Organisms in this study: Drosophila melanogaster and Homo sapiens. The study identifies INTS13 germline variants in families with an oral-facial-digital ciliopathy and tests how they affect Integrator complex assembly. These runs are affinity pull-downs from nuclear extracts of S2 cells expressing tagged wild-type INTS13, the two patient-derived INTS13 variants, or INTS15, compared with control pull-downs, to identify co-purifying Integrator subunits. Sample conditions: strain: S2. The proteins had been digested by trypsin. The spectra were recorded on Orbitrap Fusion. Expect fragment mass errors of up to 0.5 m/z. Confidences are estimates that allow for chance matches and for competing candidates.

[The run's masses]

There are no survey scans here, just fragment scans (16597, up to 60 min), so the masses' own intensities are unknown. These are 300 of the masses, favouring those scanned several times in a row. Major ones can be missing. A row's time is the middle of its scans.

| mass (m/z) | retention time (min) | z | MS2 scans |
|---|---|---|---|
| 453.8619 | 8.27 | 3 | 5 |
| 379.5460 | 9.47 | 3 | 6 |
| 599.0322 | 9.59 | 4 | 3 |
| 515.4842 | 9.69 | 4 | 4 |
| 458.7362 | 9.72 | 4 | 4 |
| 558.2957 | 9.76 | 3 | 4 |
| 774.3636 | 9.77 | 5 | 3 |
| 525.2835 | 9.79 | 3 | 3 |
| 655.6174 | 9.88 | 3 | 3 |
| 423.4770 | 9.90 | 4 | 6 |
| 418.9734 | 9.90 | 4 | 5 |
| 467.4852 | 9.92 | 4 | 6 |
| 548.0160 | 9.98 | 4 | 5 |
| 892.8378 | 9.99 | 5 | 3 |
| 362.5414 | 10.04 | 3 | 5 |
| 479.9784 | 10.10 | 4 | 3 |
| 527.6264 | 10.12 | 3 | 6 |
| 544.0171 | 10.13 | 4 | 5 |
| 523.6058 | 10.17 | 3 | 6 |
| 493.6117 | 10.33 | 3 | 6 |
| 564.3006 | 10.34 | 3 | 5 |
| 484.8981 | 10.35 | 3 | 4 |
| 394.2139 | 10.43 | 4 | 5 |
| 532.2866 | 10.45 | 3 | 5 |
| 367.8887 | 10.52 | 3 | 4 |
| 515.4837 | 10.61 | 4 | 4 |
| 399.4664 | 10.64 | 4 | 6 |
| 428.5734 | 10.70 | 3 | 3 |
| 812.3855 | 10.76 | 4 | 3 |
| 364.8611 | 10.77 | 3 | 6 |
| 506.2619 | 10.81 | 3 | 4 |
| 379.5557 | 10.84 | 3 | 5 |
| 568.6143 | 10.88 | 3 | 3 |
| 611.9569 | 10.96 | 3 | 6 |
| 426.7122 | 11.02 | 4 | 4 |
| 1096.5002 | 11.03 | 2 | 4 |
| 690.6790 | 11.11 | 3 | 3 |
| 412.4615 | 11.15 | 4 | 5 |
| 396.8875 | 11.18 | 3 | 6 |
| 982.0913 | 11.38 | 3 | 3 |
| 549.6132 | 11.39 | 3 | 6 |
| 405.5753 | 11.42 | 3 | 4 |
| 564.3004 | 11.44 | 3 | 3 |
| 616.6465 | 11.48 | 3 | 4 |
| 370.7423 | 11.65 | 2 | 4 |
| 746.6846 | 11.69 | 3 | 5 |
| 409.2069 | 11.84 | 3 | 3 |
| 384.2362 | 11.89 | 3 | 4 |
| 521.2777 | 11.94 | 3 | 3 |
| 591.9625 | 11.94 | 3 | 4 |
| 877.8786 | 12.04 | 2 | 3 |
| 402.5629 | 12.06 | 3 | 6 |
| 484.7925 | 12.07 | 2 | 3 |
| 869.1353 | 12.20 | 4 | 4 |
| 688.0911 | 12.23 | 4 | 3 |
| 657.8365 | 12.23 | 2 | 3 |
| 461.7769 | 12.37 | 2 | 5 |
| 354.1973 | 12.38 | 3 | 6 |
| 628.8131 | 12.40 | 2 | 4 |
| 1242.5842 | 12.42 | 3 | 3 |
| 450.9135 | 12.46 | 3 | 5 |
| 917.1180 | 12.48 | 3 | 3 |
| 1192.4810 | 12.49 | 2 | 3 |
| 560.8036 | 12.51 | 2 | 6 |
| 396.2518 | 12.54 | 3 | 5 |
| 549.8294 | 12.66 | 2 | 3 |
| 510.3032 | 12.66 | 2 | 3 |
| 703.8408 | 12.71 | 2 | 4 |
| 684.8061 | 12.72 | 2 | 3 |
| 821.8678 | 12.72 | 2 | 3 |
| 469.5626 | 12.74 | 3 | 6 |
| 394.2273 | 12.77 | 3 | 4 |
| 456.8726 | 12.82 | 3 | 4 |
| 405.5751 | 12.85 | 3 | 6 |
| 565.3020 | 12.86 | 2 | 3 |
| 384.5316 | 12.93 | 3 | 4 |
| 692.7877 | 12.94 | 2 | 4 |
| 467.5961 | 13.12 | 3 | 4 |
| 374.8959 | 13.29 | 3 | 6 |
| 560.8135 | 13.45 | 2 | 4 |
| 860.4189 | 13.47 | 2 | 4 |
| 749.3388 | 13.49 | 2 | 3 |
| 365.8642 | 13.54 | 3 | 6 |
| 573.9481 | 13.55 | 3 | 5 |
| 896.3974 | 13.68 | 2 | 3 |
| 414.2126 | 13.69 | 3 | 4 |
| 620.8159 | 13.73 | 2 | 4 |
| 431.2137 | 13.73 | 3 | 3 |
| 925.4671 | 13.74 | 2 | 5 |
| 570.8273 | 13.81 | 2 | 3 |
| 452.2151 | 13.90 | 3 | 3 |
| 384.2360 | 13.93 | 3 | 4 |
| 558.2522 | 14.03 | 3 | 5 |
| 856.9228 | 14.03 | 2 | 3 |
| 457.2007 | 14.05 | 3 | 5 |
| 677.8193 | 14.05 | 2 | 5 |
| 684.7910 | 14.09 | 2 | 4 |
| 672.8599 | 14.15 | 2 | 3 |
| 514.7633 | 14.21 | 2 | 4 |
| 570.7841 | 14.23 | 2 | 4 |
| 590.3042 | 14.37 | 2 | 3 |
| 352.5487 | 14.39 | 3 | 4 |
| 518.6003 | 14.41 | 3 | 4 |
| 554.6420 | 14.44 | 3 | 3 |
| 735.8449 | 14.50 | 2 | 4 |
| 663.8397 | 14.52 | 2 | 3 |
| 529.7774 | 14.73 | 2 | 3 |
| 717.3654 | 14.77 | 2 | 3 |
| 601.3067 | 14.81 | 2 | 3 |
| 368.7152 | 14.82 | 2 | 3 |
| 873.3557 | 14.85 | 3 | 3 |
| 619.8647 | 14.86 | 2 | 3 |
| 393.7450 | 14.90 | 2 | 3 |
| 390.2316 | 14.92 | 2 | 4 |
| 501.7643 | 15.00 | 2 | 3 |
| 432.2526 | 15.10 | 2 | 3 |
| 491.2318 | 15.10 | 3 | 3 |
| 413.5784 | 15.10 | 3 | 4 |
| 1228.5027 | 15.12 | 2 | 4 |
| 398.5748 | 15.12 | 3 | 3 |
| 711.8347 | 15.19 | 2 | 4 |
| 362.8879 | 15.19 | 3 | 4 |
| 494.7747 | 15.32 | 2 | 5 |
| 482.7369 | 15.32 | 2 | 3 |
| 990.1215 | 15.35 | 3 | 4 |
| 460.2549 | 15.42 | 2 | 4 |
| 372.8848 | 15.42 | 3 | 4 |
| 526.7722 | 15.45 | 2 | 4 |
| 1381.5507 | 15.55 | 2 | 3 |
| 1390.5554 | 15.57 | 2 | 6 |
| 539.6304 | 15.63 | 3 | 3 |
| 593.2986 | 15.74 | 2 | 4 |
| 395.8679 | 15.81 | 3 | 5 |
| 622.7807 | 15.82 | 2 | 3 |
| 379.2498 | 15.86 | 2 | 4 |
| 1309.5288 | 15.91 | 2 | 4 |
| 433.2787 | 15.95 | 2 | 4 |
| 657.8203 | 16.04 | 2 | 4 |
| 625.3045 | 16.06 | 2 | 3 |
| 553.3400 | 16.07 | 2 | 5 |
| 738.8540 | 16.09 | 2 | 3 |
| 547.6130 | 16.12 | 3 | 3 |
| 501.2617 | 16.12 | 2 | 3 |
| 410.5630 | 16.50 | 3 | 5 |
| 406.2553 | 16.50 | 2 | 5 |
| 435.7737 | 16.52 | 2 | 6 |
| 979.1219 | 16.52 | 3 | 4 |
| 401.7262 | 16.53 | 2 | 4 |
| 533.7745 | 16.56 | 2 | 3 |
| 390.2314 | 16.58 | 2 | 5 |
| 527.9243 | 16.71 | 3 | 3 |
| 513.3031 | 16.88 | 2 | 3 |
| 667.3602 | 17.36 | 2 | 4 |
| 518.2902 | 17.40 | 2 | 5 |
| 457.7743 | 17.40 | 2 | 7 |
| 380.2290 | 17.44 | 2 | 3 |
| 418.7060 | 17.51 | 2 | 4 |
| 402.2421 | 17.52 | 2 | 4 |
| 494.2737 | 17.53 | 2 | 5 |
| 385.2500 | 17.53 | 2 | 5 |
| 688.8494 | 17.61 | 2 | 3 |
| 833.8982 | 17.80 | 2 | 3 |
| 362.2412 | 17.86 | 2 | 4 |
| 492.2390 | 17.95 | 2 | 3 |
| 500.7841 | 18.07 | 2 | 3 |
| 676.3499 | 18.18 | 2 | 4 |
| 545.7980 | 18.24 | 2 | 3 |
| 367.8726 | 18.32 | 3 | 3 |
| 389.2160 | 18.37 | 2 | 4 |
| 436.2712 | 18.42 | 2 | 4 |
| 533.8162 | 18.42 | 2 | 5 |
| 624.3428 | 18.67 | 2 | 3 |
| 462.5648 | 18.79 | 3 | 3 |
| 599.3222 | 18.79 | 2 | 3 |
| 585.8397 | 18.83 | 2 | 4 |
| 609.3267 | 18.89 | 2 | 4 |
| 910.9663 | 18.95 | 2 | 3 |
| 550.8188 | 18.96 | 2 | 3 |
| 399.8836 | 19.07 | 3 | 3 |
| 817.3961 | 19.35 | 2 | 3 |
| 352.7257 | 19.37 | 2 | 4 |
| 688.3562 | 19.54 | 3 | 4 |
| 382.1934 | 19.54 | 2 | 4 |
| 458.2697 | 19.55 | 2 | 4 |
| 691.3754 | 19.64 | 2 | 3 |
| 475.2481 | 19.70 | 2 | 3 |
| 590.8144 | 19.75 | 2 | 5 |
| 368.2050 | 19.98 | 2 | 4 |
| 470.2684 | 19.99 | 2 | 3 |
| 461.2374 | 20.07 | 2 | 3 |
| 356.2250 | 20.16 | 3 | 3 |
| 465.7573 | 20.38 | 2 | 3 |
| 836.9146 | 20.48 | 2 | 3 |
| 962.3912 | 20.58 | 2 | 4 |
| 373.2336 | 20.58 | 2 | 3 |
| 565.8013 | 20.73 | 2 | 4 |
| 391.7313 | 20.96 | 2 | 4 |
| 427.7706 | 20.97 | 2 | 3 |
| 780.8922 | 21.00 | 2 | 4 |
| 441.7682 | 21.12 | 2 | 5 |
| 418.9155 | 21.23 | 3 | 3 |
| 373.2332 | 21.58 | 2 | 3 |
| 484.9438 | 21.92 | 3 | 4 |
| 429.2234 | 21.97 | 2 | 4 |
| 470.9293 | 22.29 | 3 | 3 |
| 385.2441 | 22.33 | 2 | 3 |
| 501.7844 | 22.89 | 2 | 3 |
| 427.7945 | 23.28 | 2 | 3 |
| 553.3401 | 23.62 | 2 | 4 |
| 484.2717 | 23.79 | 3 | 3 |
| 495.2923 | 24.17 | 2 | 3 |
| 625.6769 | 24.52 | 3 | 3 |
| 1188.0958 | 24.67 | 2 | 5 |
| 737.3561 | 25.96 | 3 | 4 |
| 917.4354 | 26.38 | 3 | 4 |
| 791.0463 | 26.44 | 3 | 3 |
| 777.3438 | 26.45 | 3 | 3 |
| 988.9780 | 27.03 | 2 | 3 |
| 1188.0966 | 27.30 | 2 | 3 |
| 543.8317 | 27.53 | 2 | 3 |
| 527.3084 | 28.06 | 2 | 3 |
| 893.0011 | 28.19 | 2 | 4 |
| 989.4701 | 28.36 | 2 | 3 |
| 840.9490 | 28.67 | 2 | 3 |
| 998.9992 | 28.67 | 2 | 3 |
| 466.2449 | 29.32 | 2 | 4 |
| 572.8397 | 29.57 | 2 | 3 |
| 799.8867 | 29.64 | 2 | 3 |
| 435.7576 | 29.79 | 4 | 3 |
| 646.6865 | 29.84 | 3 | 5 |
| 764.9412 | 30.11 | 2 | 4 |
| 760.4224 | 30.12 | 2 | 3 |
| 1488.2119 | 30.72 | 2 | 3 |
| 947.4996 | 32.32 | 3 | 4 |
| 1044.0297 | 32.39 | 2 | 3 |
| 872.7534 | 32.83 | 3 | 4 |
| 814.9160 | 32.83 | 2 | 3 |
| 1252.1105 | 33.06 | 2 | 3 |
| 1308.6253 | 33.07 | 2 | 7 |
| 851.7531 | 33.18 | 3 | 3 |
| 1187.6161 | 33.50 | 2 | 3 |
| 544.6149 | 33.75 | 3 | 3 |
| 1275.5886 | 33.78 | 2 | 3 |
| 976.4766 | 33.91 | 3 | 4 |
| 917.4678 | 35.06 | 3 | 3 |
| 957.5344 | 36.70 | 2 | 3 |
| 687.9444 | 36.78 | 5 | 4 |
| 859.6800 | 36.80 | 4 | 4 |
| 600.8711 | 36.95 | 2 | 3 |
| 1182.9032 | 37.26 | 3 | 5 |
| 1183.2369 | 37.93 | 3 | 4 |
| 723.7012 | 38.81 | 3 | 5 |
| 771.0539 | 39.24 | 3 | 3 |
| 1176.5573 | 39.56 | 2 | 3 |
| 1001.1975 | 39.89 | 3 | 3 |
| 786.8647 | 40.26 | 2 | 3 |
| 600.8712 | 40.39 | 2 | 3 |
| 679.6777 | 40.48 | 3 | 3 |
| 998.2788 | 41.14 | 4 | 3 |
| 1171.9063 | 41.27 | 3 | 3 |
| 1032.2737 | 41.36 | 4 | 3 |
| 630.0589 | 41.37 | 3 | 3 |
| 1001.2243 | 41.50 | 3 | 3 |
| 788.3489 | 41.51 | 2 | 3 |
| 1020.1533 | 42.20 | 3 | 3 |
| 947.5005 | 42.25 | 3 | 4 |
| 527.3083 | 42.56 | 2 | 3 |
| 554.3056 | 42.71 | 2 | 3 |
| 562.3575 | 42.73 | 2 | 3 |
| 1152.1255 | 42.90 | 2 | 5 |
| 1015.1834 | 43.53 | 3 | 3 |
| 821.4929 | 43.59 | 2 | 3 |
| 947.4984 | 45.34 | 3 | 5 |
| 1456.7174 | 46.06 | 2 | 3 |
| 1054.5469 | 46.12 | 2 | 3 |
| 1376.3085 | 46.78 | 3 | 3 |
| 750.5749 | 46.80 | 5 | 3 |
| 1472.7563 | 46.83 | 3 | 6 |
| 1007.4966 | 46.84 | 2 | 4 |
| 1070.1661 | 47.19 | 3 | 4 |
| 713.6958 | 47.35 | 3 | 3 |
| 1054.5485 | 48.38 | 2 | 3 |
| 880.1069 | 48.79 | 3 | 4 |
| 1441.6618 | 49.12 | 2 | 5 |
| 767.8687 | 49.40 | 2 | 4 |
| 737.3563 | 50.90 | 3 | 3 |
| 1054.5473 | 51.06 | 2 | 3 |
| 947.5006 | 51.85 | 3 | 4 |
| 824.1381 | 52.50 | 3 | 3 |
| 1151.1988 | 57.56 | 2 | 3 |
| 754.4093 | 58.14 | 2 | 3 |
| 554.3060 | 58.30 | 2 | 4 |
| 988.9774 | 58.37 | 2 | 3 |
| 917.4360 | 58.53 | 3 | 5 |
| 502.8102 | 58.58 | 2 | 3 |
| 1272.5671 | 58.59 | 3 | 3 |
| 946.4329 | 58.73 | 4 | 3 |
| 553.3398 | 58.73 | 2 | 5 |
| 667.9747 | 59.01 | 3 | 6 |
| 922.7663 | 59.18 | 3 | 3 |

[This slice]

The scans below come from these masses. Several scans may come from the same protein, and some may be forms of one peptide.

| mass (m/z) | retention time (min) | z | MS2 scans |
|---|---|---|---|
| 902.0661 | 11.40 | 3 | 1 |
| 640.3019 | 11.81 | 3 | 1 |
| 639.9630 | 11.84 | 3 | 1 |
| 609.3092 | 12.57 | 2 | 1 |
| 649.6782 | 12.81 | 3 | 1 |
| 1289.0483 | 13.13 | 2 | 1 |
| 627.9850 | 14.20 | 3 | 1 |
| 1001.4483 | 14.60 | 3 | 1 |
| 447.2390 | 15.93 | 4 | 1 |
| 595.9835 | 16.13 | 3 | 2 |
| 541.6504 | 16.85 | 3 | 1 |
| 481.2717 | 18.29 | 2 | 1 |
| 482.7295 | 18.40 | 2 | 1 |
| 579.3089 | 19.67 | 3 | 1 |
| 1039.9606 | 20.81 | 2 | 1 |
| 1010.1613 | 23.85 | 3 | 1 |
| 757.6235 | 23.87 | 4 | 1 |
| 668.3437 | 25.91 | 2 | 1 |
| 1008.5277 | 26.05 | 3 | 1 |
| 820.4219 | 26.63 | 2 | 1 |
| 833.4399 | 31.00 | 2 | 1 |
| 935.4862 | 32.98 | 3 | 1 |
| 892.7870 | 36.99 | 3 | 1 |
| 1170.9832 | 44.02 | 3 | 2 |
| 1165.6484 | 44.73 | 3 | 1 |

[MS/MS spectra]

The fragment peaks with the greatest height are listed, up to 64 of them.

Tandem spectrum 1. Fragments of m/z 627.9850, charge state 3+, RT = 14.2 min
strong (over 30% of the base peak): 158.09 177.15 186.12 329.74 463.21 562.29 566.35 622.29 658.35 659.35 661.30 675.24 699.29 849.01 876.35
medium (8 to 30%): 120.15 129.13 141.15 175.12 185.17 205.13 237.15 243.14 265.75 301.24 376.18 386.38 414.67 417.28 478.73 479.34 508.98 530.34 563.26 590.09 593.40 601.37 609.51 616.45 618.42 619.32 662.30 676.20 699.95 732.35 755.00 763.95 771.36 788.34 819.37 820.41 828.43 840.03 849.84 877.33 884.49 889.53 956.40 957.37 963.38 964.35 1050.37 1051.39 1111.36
Proposed peptides:
  NAGLEHEDSTGLGALNKR | 99%
From: Hat-trick, isoform D (htk, Q9VWP5)
Explained peaks:
a2	158.09
y1	175.12
b2	186.12
b3	243.14
y4 2+	265.75
y5 2+	301.24
y6 2+	329.74
b7 2+	376.18
y7 2+	386.38
y3	417.28
y10 2+	508.98
y4	530.34
y11 2+	566.35
y5	601.37
y6	658.35
y6 13C	659.35
y13 2+	699.29
y14-H2O 2+	755.00
y14 2+	763.95
y7	771.36
y8	828.43
y16-H2O 2+	840.03
y16 2+	849.01
y17 2+	884.49
b11	1111.36

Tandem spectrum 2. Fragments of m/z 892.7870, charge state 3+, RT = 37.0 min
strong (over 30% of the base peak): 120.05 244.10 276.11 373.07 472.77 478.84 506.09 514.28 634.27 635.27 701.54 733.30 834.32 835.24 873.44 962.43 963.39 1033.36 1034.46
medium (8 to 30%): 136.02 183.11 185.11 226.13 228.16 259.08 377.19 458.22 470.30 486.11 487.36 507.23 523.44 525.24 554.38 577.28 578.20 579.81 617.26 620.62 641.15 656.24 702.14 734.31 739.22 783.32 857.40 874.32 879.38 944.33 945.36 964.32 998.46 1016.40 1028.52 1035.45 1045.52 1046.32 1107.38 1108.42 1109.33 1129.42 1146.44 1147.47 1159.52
Proposed peptides:
  SPSFNLNITALNEELAQTVQETTR | 99%
From: Hat-trick, isoform D (htk, Q9VWP5)
Explained peaks:
imm. F	120.05
b2	185.11
a3	244.10
y2-NH3	259.08
y2	276.11
y3	377.19
y4	506.09
y4 13C	507.23
y5-NH3	617.26
y5	634.27
y5 13C	635.27
b13 2+	701.54
y6	733.30
y6 13C	734.31
y7	834.32
y7 13C	835.24
b8	873.44
b8 13C	874.32
y8-NH3	945.36
y8	962.43
y8 13C	963.39
y9-NH3 or y18 2+	1016.40
b10-NH3	1028.52
y9	1033.36
y9 13C	1034.46
b10	1045.52
y10	1146.44

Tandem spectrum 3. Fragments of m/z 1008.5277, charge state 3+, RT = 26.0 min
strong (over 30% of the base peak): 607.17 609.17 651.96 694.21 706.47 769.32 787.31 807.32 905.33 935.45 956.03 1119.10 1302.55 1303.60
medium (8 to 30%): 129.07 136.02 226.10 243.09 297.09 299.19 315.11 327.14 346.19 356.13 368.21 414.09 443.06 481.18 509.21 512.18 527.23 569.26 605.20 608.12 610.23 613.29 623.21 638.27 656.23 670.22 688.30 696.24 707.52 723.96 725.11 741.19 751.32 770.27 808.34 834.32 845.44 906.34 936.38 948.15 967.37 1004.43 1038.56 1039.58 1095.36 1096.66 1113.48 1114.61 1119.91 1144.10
Proposed peptides:
  LEISSGTVPGATPGAAALQPSNVAQVSSSGAAK | 90%
From: Hat-trick, isoform D (htk, Q9VWP5)
Explained peaks:
y1-H2O	129.07
b2	243.09
y4	346.19
b3	356.13
b4	443.06
b5-H2O	512.18
b6-H2O	569.26
y7	607.17
y7 13C	608.12
y14 2+	651.96
b7-H2O	670.22
b7	688.30
b16-H2O 2+	696.24
y8	706.47
y8 13C	707.52
b8-H2O	769.32
b8-H2O 13C	770.27
b8	787.31
y9	834.32
y10	905.33
y10 13C	906.34
y21 2+	956.03
y11	1004.43
b12	1113.48
y25 2+	1119.10
y14	1302.55
y14 13C	1303.60

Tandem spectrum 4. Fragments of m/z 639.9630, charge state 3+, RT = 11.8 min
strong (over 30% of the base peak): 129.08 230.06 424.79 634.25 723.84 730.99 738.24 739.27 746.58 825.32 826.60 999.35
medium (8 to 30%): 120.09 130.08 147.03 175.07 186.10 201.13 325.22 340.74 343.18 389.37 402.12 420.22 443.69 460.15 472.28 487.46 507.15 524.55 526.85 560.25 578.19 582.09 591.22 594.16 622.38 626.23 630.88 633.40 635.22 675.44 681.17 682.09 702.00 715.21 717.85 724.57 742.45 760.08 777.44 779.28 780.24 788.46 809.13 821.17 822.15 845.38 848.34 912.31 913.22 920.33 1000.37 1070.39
Proposed peptides:
  FGNTSAAQAASSSGSSSTTAK | 99%
From: Hat-trick, isoform D (htk, Q9VWP5)
Explained peaks:
y1-H2O	129.08
y1	147.03
b4-H2O or y4-H2O	402.12
y4	420.22
b9 2+	424.79
b10 2+	460.15
y5 or b5	507.15
b6	578.19
y6	594.16
prec-H2O 3+	634.25
y7	681.17
y8	738.24
y9	825.32
b9 or y19-H2O 2+	848.34
y10	912.31
y10 13C	913.22
y11	999.35
y11 13C	1000.37
y12	1070.39

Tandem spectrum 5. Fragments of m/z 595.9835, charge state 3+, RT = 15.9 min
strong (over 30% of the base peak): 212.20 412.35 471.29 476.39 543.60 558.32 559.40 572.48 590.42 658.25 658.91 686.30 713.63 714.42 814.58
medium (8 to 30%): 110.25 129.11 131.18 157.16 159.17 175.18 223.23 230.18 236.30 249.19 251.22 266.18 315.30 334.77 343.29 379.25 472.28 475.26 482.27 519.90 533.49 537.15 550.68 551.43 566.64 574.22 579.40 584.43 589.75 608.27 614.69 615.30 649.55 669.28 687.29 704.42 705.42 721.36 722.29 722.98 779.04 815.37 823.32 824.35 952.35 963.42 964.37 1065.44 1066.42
Proposed peptides:
  ASAIQHILEHQSPAAGR | 99%
From: Hat-trick, isoform D (htk, Q9VWP5)
Explained peaks:
b2	159.17
y1	175.18
b3	230.18
y5 2+ or b5 2+	236.30
b4	343.29
y8 2+	412.35
y5	471.29
y5 13C	472.28
y14 3+	519.90
y10 2+	533.49
y15 3+	543.60
b10 2+	550.68
y6	558.32
y16 3+	572.48
y11 2+	589.75
b6	608.27
b11 2+	615.30
b12-H2O 2+ or y12-H2O 2+	649.55
y12 2+ or b12 2+	658.25
y7-NH3	669.28
y7	686.30
y7 13C	687.29
b7	721.36
y13 2+	722.29
y14 2+	779.04
y15 2+	814.58
y8	823.32
y8 13C	824.35
y9	952.35
b9	963.42
y10	1065.44
y10 13C	1066.42

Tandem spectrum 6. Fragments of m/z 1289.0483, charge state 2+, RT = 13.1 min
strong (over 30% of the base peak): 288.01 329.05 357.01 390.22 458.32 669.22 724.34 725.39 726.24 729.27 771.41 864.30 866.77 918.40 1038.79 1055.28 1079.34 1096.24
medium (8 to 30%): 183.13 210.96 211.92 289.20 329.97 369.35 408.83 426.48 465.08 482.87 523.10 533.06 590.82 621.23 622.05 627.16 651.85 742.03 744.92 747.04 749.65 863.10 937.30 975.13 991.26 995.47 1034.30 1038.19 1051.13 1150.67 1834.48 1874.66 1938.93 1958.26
Proposed peptides:
  TGEVNPSGPNSSPDSASQDESGEEAK via the M+1 peak | 85%
From: Hat-trick, isoform D (htk, Q9VWP5)
Explained peaks:
b3	288.01
y3-H2O	329.05
y5	533.06
b8-H2O	724.34
y14 2+	725.39
y8	864.30
y19-H2O 2+	937.30
y21 2+	1038.79
y10	1079.34
y19-NH3	1874.66

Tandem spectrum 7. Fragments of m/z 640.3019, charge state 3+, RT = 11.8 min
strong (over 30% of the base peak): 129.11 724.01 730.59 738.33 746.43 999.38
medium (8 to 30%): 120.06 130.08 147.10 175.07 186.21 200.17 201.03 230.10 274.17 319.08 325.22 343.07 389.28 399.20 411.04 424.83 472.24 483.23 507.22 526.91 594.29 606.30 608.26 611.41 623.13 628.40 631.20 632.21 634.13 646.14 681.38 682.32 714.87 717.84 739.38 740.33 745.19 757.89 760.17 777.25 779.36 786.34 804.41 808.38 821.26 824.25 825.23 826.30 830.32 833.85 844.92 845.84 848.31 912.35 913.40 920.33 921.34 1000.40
Proposed peptides:
  FGNTSAAQAASSSGSSSTTAK via the M+1 peak | 90%
From: Hat-trick, isoform D (htk, Q9VWP5)
Explained peaks:
imm. F	120.06
y1-H2O	129.11
y1	147.10
y2-NH3	201.03
b3 or y3	319.08
y5	507.22
y6	594.29
b7-H2O	631.20
b7-NH3	632.21
prec-H2O 3+	634.13
y7	681.38
y8	738.33
y8 13C	739.38
b8	777.25
y9	825.23
y9 13C	826.30
b9-H2O	830.32
b9	848.31
y10	912.35
y10 13C	913.40
y11	999.38
y11 13C	1000.40

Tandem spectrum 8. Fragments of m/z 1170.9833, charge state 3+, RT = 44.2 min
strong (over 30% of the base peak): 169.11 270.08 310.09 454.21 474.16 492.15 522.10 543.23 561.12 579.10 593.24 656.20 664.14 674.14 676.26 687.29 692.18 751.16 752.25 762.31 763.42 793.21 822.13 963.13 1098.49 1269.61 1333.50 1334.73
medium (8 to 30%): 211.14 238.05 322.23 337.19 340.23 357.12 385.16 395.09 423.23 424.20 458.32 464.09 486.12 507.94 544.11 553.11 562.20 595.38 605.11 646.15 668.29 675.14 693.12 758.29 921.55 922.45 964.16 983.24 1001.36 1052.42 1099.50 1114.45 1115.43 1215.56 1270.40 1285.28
Proposed peptides:
  SISSFGIPIVLPEIPASVVVATPALMVASAATVM[Oxidation]R | 90%
From: Hat-trick, isoform D (htk, Q9VWP5)
Explained peaks:
y3 2+	211.14
b8 2+	395.09
y4 or b5	522.10
b6-H2O	561.12
b6-H2O 13C	562.20
b6	579.10
y5	593.24
y6-H2O	646.15
y6	664.14
b7-H2O	674.14
b7-H2O 13C	675.14
b7	692.18
b7 13C	693.12
y7	751.16
y8	822.13
b10	1001.36
y10	1052.42
b11	1114.45
b11 13C	1115.43
y13	1333.50

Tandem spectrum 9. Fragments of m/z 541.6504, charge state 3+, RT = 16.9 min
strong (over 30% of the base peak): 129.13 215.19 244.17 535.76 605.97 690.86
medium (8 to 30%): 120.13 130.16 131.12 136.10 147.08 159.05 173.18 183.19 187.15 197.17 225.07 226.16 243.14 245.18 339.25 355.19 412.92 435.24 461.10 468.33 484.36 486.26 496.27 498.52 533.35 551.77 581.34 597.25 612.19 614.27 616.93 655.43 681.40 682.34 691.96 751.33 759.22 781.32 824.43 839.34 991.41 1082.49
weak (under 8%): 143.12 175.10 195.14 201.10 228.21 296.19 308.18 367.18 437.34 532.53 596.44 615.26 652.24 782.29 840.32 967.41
Proposed peptides:
  ELAVKEEPLKIEPK | 99%
From: Hat-trick, isoform D (htk, Q9VWP5)
Explained peaks:
y1-H2O	129.13
y1	147.08
y3 2+	187.15
a2	215.19
b2-H2O	225.07
y2-H2O	226.16
b2	243.14
y2	244.17
b3-H2O	296.19
y5 2+	308.18
y3-H2O	355.19
y7 2+	412.92
y11 3+	437.34
y8-H2O 2+ or y4-H2O	468.33
y4	486.26
b9-H2O 2+	496.27
prec-H2O 3+	535.76
y5-H2O	596.44
y10 2+	605.97
y5	614.27
y5 13C	615.26
b11-H2O 2+	616.93
b6-H2O	652.24
y11 2+	655.43
b12-H2O 2+	681.40
y12 2+ or b12 2+	690.86
y7	824.43
y9	1082.49

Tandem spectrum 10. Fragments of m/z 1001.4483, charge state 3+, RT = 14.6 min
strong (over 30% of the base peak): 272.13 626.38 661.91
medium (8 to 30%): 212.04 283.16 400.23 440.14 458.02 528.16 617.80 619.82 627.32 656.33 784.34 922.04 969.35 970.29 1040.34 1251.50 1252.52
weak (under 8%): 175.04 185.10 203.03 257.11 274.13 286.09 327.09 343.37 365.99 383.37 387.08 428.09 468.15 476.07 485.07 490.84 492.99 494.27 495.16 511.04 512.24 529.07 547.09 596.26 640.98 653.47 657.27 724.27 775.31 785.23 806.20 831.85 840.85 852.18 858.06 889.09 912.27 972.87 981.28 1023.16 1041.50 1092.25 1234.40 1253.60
Proposed peptides:
  TTTTAAGSDTDDNSDNIAPNAGQQQQQPR | 99%
From: Hat-trick, isoform D (htk, Q9VWP5)
Explained peaks:
b2	203.03
y2	272.13
b3-H2O	286.09
b4-H2O	387.08
y3	400.23
b5-H2O	458.02
b5	476.07
y4	528.16
b6	547.09
y11 2+ or b13 2+	626.38
y5	656.33
y5 13C	657.27
y12 2+	661.91
y6	784.34
y6 13C	785.23
b9	806.20
b17 2+	840.85
y7	912.27
y8	969.35
y8 13C	970.29
y9	1040.34
y9 13C	1041.50
y11 or b13	1251.50

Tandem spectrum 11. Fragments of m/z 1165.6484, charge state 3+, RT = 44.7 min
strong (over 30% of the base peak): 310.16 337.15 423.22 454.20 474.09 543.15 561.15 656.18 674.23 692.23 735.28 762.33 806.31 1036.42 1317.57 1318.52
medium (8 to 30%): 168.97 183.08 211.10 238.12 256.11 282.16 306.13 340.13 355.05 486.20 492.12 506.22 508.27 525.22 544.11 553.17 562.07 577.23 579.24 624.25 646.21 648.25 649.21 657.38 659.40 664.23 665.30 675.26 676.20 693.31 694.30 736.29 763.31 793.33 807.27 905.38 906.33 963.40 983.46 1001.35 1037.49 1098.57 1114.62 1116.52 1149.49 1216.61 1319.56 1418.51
Relative to scan 8, the neutral mass is about 16.00 Da lighter. Shared peaks include scan 8's b6, b7, b10 and b11. Moved by the same mass: that scan's y5 to 577.23, y6 to 648.25, y7 to 735.28, y8 to 806.31, y10 to 1036.42.
Proposed peptides:
  SISSFGIPIVLPEIPASVVVATPALMVASAATVMR | 90%
From: Hat-trick, isoform D (htk, Q9VWP5)
Explained peaks:
b2-H2O	183.08
y2	306.13
y4	506.22
b6-H2O	561.15
b6-H2O 13C	562.07
y5	577.23
b6	579.24
y6	648.25
y13 2+	659.40
a7	664.23
b7-H2O	674.23
b7-H2O 13C	675.26
b7	692.23
b7 13C	693.31
y7	735.28
y7 13C	736.29
y8	806.31
y8 13C	807.27
y9	905.38
y9 13C	906.33
b10-H2O	983.46
b10	1001.35
y10	1036.42
y10 13C	1037.49
b11	1114.62
y11	1149.49
y13	1317.57
y13 13C	1318.52
y14	1418.51

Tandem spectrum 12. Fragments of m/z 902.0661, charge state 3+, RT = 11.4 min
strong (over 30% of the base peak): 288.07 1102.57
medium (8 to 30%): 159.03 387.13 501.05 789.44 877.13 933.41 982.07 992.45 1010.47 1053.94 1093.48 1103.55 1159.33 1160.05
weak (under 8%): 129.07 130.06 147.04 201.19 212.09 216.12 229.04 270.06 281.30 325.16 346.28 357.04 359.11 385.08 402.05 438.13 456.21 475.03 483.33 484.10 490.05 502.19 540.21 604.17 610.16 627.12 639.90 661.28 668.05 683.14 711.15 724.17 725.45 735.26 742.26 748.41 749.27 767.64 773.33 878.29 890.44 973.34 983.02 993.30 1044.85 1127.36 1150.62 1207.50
Proposed peptides:
  TGEVNPSGPNSSPDSASQDESGEEAKK | 99%
From: Hat-trick, isoform D (htk, Q9VWP5)
Explained peaks:
y1-H2O	129.07
y1-NH3	130.06
y1	147.04
b2	159.03
b3-H2O	270.06
b3	288.07
y3	346.28
a4	359.11
b4	387.13
b5	501.05
b5 13C	502.19
y6	661.28
b8	742.26
y7	748.41
y15 2+	789.44
y18 2+	933.41
y19 2+	982.07
y9	992.45
y9 13C	993.30
y20 2+	1010.47
y21 2+	1053.94
y22-H2O 2+	1093.48
y22 2+	1102.57
b12	1127.36
y23 2+	1159.33

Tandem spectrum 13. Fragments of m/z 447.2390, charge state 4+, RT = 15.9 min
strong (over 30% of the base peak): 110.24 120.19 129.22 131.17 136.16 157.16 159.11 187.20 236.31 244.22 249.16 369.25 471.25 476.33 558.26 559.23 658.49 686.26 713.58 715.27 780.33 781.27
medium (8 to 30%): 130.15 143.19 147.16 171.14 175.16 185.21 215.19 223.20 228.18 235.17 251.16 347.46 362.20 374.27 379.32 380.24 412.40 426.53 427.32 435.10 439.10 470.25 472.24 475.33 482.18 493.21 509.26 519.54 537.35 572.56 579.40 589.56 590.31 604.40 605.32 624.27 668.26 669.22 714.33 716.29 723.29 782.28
Same neutral mass as scan 5, in a different charge state and at about the same time. Shared peaks include that scan's b2, y1, y6, y7 and y8 2+.
Proposed peptides:
  ASAIQHILEHQSPAAGR | 99%
From: Hat-trick, isoform D (htk, Q9VWP5)
Explained peaks:
imm. H	110.24
a2	131.17
b2	159.11
y1	175.16
y5 2+ or b5 2+	236.31
y4	374.27
y8 2+	412.40
y5 or b5	471.25
b9 2+ or y13 3+	482.18
y6	558.26
y6 13C	559.23
b6-H2O or y11 2+	590.31
y12 2+ or b12 2+	658.49
y7	686.26

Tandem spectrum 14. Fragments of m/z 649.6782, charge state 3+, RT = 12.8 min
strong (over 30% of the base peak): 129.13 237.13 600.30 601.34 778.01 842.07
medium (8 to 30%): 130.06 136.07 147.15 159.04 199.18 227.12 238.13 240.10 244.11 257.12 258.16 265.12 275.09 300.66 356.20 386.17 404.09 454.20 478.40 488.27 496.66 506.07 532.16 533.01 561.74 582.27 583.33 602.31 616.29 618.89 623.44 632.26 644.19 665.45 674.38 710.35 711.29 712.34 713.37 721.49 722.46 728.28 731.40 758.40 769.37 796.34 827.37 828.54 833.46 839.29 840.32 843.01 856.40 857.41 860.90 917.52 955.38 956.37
Proposed peptides:
  TYKLDKDQVQQPVEQK | 99%
From: Hat-trick, isoform D (htk, Q9VWP5)
Explained peaks:
y1-H2O	129.13
imm. Y	136.07
y1	147.15
a2	237.13
y2-H2O	257.12
b2	265.12
y2	275.09
y5 2+	300.66
y3-H2O	386.17
y3	404.09
y8 2+	478.40
b8 2+	496.66
y5-H2O	582.27
y5	600.30
y5 13C	601.34
b11-H2O 2+	665.45
b11 2+	674.38
y6-H2O	710.35
y6-NH3	711.29
y6-NH3 13C	712.34
y12 2+	721.49
y6	728.28
b6-H2O	731.40
y13 2+	778.01
y14 2+	842.07
y7	856.40
y7 13C	857.41
y8	955.38
y8 13C	956.37

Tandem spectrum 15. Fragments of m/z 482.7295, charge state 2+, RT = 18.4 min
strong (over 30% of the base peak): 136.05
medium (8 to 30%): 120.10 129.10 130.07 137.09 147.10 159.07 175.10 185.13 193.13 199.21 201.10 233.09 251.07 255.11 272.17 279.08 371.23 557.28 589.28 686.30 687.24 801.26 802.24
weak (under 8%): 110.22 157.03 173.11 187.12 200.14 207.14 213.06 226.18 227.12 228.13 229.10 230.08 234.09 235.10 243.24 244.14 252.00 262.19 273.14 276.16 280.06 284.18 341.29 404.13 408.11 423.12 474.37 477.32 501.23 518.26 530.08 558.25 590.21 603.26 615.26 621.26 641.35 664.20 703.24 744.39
Proposed peptides:
  YDEWVPR | 99%
From: Hat-trick, isoform D (htk, Q9VWP5)
Explained peaks:
imm. W	159.07
y1	175.10
a2	251.07
y2-NH3	255.11
y2	272.17
b2	279.08
y3	371.23
b3	408.11
y4	557.28
y4 13C	558.25
y5	686.30
y5 13C	687.24
y6	801.26
y6 13C	802.24

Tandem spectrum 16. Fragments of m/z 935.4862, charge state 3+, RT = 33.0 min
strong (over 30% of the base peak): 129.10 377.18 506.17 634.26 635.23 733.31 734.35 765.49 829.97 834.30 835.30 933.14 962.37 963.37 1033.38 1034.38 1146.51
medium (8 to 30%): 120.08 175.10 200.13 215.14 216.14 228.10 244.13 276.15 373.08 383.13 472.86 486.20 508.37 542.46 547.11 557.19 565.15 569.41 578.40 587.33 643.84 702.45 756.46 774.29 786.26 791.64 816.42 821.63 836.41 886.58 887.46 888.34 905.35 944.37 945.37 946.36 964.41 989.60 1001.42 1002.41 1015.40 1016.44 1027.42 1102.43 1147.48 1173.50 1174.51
Relative to scan 2, the neutral mass is about 128.10 Da heavier. Recurring here: scan 2's y3, y4, y5, y6, y7, y8, y9 and y10. Moved by the same mass, divided by the ion's charge: scan 2's b8 to 1001.42 (b9 here), b10 to 1173.50 (b11 here), b13 2+ to 765.49 (b14 2+ here).
Proposed peptides:
  KSPSFNLNITALNEELAQTVQETTR | 99%
From: Hat-trick, isoform D (htk, Q9VWP5)
Explained peaks:
imm. F	120.08
y1	175.10
y2	276.15
y3	377.18
b4-NH3	383.13
y4	506.17
b5	547.11
b11 2+	587.33
y5	634.26
y5 13C	635.23
b12 2+	643.84
y6	733.31
y6 13C	734.35
b14-H2O 2+	756.46
b14 2+	765.49
b7	774.29
y14 2+	816.42
b15 2+	829.97
y7	834.30
y7 13C	835.30
b16 2+	886.58
y8-H2O	944.37
y8-NH3	945.37
y8-NH3 13C	946.36
y8	962.37
y8 13C	963.37
b9	1001.42
b9 13C	1002.41
y9-H2O	1015.40
y9-NH3 or y18 2+	1016.44
b19-H2O 2+	1027.42
y9	1033.38
y9 13C	1034.38
b10	1102.43
y10	1146.51
y10 13C	1147.48
b11	1173.50
b11 13C	1174.51

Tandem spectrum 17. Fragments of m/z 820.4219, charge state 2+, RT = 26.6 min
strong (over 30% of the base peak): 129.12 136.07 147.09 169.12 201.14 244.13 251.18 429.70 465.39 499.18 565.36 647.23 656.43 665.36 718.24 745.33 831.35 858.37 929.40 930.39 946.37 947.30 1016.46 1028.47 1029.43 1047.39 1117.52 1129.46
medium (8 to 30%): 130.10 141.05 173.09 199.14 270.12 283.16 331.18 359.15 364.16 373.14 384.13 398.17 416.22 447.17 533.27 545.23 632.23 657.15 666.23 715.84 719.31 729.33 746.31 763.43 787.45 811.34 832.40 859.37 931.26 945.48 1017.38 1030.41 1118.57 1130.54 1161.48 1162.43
Proposed peptides:
  GGYGGMTSSISLLTAPK | 99%
From: Hat-trick, isoform D (htk, Q9VWP5)
Explained peaks:
y1-H2O	129.12
imm. Y	136.07
y1	147.09
y2	244.13
a5	364.16
y4-H2O	398.17
y4	416.22
y9 2+	465.39
y7	729.33
y15 2+	763.43
prec-H2O 2+	811.34
y9	929.40
y9 13C	930.39
y10	1016.46
y10 13C	1017.38
y11	1117.52
y11 13C	1118.57

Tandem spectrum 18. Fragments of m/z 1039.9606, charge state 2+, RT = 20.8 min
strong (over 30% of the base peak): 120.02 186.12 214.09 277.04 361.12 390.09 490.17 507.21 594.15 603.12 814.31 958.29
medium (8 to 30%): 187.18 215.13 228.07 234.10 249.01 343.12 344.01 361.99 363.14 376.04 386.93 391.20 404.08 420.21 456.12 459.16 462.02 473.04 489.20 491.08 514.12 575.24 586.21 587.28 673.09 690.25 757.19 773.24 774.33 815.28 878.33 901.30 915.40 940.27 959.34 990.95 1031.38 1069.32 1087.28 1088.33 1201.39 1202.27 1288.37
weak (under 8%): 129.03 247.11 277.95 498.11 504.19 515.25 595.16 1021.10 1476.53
Proposed peptides:
  NVFELSTSNEGSGYSSGESK | 99%
From: Hat-trick, isoform D (htk, Q9VWP5)
Explained peaks:
imm. F	120.02
y1-H2O	129.03
a2	186.12
b2	214.09
y2	234.10
b3-H2O	343.12
b3-NH3	344.01
b3	361.12
b3 13C	361.99
y3	363.14
y4	420.21
b4-NH3	473.04
y5-H2O	489.20
b4	490.17
b4 13C	491.08
y5	507.21
a5	575.24
b5-NH3	586.21
y6	594.15
y6 13C	595.16
b5	603.12
b6	690.25
y7	757.19
b7-H2O	773.24
y8	814.31
y8 13C	815.28
b8	878.33
y9	901.30
y10-H2O	940.27
y10	958.29
y10 13C	959.34
y11-H2O	1069.32
y11	1087.28
y11 13C	1088.33
y12	1201.39
y13	1288.37
y15	1476.53

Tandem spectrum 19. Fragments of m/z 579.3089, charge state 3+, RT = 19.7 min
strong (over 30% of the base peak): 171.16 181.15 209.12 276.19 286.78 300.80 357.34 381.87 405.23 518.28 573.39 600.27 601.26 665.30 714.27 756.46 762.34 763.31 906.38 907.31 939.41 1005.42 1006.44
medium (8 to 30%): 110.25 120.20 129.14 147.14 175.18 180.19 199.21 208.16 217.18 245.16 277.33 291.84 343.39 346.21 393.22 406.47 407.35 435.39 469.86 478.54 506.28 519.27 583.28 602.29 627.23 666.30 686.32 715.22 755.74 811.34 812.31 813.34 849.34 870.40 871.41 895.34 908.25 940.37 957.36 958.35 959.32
Proposed peptides:
  QPPASHIVGSPFIETR | 99%
From: Hat-trick, isoform D (htk, Q9VWP5)
Explained peaks:
y1	175.18
y2	276.19
y6 2+	381.87
y3	405.23
b9-H2O 2+	435.39
y4	518.28
y4 13C	519.27
prec-H2O 3+	573.39
b6-H2O	600.27
y5	665.30
b7-NH3	714.27
b7-NH3 13C	715.22
y14 2+	755.74
y6	762.34
y6 13C	763.31
y7	849.34
b9-NH3	870.40
b9-NH3 13C	871.41
y8	906.38
y8 13C	907.31
y9	1005.42
y9 13C	1006.44

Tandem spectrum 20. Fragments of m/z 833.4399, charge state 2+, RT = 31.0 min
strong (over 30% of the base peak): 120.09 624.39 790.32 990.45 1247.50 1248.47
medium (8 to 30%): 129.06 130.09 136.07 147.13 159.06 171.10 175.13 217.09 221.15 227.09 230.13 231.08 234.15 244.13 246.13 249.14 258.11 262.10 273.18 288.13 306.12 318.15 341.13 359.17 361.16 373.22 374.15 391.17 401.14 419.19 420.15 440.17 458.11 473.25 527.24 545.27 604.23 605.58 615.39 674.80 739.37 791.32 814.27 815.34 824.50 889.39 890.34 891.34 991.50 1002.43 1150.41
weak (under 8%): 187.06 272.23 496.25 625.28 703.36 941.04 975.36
Proposed peptides:
  LGFTPC[Carbamidomethyl]TVSVMNLVK | 99%
From: Hat-trick, isoform D (htk, Q9VWP5)
Explained peaks:
imm. F	120.09
y1-H2O	129.06
y1	147.13
b2	171.10
y2	246.13
b3	318.15
y3-H2O	341.13
y3	359.17
a4	391.17
b4-H2O	401.14
b4	419.19
b4 13C	420.15
y4	473.25
y9 2+	496.25
y5	604.23
y11 2+	624.39
y12 2+	674.80
y6	703.36
y7	790.32
y7 13C	791.32
prec-H2O 2+	824.50
y8	889.39
y8 13C	890.34
y9	990.45
y9 13C	991.50
y10	1150.41
y11	1247.50
y11 13C	1248.47

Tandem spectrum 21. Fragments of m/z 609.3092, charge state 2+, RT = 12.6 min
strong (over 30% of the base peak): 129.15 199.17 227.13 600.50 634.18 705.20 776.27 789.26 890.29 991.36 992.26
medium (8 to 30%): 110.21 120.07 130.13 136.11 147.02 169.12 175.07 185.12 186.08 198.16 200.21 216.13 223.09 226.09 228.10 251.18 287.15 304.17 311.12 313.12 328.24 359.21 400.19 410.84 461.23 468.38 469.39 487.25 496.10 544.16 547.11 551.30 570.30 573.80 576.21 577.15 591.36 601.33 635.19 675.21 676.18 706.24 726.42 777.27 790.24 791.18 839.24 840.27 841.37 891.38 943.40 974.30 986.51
Proposed peptides:
  LLTNAASNEER | 99%
From: Hat-trick, isoform D (htk, Q9VWP5)
Explained peaks:
y1	175.07
a2	199.17
b2	227.13
y2	304.17
b3	328.24
y9 2+ or b5-NH3	496.10
y4	547.11
prec-H2O 2+	600.50
y5	634.18
y5 13C	635.19
y6	705.20
y6 13C	706.24
y7	776.27
y7 13C	777.27
y8	890.29
y8 13C	891.38
y9-NH3	974.30
y9	991.36
y9 13C	992.26

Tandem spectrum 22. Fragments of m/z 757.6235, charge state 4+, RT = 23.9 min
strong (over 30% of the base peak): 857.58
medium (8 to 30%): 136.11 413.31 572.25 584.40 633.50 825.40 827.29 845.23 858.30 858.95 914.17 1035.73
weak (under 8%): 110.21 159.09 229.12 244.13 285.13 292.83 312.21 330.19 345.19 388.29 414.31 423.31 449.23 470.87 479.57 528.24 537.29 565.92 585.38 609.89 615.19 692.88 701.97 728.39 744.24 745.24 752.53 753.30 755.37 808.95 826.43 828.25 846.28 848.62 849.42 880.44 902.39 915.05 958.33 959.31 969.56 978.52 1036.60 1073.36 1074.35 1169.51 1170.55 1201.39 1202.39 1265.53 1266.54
Proposed peptides:
  HFNESETLDQLPLTHPEHFGNPVVGGR | 99%
From: Hat-trick, isoform D (htk, Q9VWP5)
Explained peaks:
y5 2+	244.13
b2	285.13
y4	388.29
b4	528.24
b9 2+	537.29
y16 3+	572.25
y6	584.40
y6 13C	585.38
b5	615.19
y12 2+	633.50
y13 2+	701.97
b6	744.24
b6 13C	745.24
y8	755.37
y15 2+	808.95
b7-H2O	827.29
b7	845.23
b7 13C	846.28
y16 2+	857.58
y9	902.39
y17 2+	914.17
b8	958.33
b8 13C	959.31
y19 2+	1035.73
b9	1073.36
b9 13C	1074.35
b10	1201.39
b10 13C	1202.39
y12	1265.53
y12 13C	1266.54

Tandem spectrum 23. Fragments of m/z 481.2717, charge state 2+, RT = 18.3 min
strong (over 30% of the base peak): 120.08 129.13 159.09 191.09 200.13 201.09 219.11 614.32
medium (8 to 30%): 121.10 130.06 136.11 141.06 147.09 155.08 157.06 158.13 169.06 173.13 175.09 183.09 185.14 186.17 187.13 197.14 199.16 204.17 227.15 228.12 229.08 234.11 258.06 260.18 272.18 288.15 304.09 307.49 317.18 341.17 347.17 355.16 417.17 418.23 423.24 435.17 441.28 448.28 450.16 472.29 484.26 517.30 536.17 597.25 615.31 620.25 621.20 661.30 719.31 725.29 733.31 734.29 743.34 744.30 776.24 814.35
Proposed peptides:
  FAEPVASLK | 99%
From: Hat-trick, isoform D (htk, Q9VWP5)
Explained peaks:
y1-H2O	129.13
y1	147.09
a2	191.09
b2	219.11
y2	260.18
y3	347.17
y4	418.23
prec-H2O 2+	472.29
y5	517.30
b6-H2O	597.25
y6	614.32
y7	743.34
y7 13C	744.30
y8	814.35

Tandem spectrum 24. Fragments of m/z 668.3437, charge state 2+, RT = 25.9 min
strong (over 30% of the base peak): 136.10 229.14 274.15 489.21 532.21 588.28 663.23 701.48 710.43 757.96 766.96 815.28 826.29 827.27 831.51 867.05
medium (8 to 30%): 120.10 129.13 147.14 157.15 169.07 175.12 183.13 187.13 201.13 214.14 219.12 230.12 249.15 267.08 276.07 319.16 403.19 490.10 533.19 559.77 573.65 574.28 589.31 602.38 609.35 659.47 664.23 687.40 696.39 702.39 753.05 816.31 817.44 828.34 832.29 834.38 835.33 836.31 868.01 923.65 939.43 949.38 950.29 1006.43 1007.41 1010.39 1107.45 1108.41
Proposed peptides:
  IDTGDFVVGIGDK | 99%
From: Hat-trick, isoform D (htk, Q9VWP5)
Explained peaks:
imm. F	120.10
y1-H2O	129.13
y1	147.14
a2	201.13
b2	229.14
y3	319.16
y5	489.21
y6	588.28
y6 13C	589.31
prec-H2O 2+	659.47
y7	687.40
y8	834.38
y9	949.38
y10	1006.43
y10 13C	1007.41
y11	1107.45
y11 13C	1108.41

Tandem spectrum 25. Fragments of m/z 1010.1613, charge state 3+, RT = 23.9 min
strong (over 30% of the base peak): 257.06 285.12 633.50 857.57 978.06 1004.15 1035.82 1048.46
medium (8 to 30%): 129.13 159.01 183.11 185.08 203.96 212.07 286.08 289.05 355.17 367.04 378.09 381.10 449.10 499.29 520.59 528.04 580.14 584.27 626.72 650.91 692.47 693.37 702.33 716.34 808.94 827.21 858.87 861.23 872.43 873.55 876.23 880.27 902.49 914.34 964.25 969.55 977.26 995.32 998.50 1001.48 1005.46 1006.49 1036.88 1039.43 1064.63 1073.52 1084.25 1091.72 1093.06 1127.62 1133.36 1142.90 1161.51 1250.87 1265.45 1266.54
Proposed peptides:
  HFNESETLDQLPLTHPEHFGNPVVGGR via the M+1 peak | 99%
From: Hat-trick, isoform D (htk, Q9VWP5)
Explained peaks:
a2	257.06
b2	285.12
y3	289.05
b3-H2O	381.10
b4	528.04
y6	584.27
y12 2+	633.50
y13 2+	702.33
y15 2+	808.94
b7-H2O	827.21
y16 2+	857.57
y9	902.49
y26 3+	964.25
y18 2+	978.06
b17 2+	995.32
prec-H2O 3+	1004.15
y19 2+	1035.82
y10	1039.43
b9	1073.52
y21 2+	1142.90
y23 2+	1250.87
y12	1265.45
y12 13C	1266.54

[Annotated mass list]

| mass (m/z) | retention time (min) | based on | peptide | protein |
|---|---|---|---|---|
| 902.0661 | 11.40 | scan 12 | TGEVNPSGPNSSPDSASQDESGEEAKK | htk |
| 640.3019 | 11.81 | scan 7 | FGNTSAAQAASSSGSSSTTAK via the M+1 peak | htk |
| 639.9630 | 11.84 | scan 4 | FGNTSAAQAASSSGSSSTTAK | htk |
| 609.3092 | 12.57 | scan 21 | LLTNAASNEER | htk |
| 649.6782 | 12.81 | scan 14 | TYKLDKDQVQQPVEQK | htk |
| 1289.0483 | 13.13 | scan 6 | TGEVNPSGPNSSPDSASQDESGEEAK via the M+1 peak | htk |
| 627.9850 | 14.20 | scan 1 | NAGLEHEDSTGLGALNKR | htk |
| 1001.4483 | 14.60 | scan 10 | TTTTAAGSDTDDNSDNIAPNAGQQQQQPR | htk |
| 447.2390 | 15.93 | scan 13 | ASAIQHILEHQSPAAGR | htk |
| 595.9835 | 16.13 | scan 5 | ASAIQHILEHQSPAAGR | htk |
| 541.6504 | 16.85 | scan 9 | ELAVKEEPLKIEPK | htk |
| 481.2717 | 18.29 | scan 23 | FAEPVASLK | htk |
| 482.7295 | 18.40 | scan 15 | YDEWVPR | htk |
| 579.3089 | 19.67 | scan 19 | QPPASHIVGSPFIETR | htk |
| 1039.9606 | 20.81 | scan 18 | NVFELSTSNEGSGYSSGESK | htk |
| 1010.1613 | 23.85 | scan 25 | HFNESETLDQLPLTHPEHFGNPVVGGR via the M+1 peak | htk |
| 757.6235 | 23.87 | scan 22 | HFNESETLDQLPLTHPEHFGNPVVGGR | htk |
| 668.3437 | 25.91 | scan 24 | IDTGDFVVGIGDK | htk |
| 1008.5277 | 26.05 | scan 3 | LEISSGTVPGATPGAAALQPSNVAQVSSSGAAK | htk |
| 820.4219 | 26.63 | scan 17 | GGYGGMTSSISLLTAPK | htk |
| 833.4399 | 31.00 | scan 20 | LGFTPC[Carbamidomethyl]TVSVMNLVK | htk |
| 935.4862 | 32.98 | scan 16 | KSPSFNLNITALNEELAQTVQETTR | htk |
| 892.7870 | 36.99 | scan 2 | SPSFNLNITALNEELAQTVQETTR | htk |
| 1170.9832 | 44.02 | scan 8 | SISSFGIPIVLPEIPASVVVATPALMVASAATVM[Oxidation]R | htk |
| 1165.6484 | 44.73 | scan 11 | SISSFGIPIVLPEIPASVVVATPALMVASAATVMR | htk |

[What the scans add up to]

- Scans 1, 2, 3, 4, 5, 6, 7, 8, 9, 10, 11, 12, 13, 14, 15, 16, 17, 18, 19, 20, 21, 22, 23, 24 and 25: 21 peptides of Hat-trick, isoform D (htk, Q9VWP5). These scans cover residues 117-143, 357-371, 685-697, 742-748, 1043-1053, 1134-1147, 1177-1197, 1250-1258, 1299-1331, 1438-1454, 1457-1473, 1493-1508, 1568-1592, 1665-1700, 2017-2051, 2260-2304 and 2343-2371 of its 2486 residues.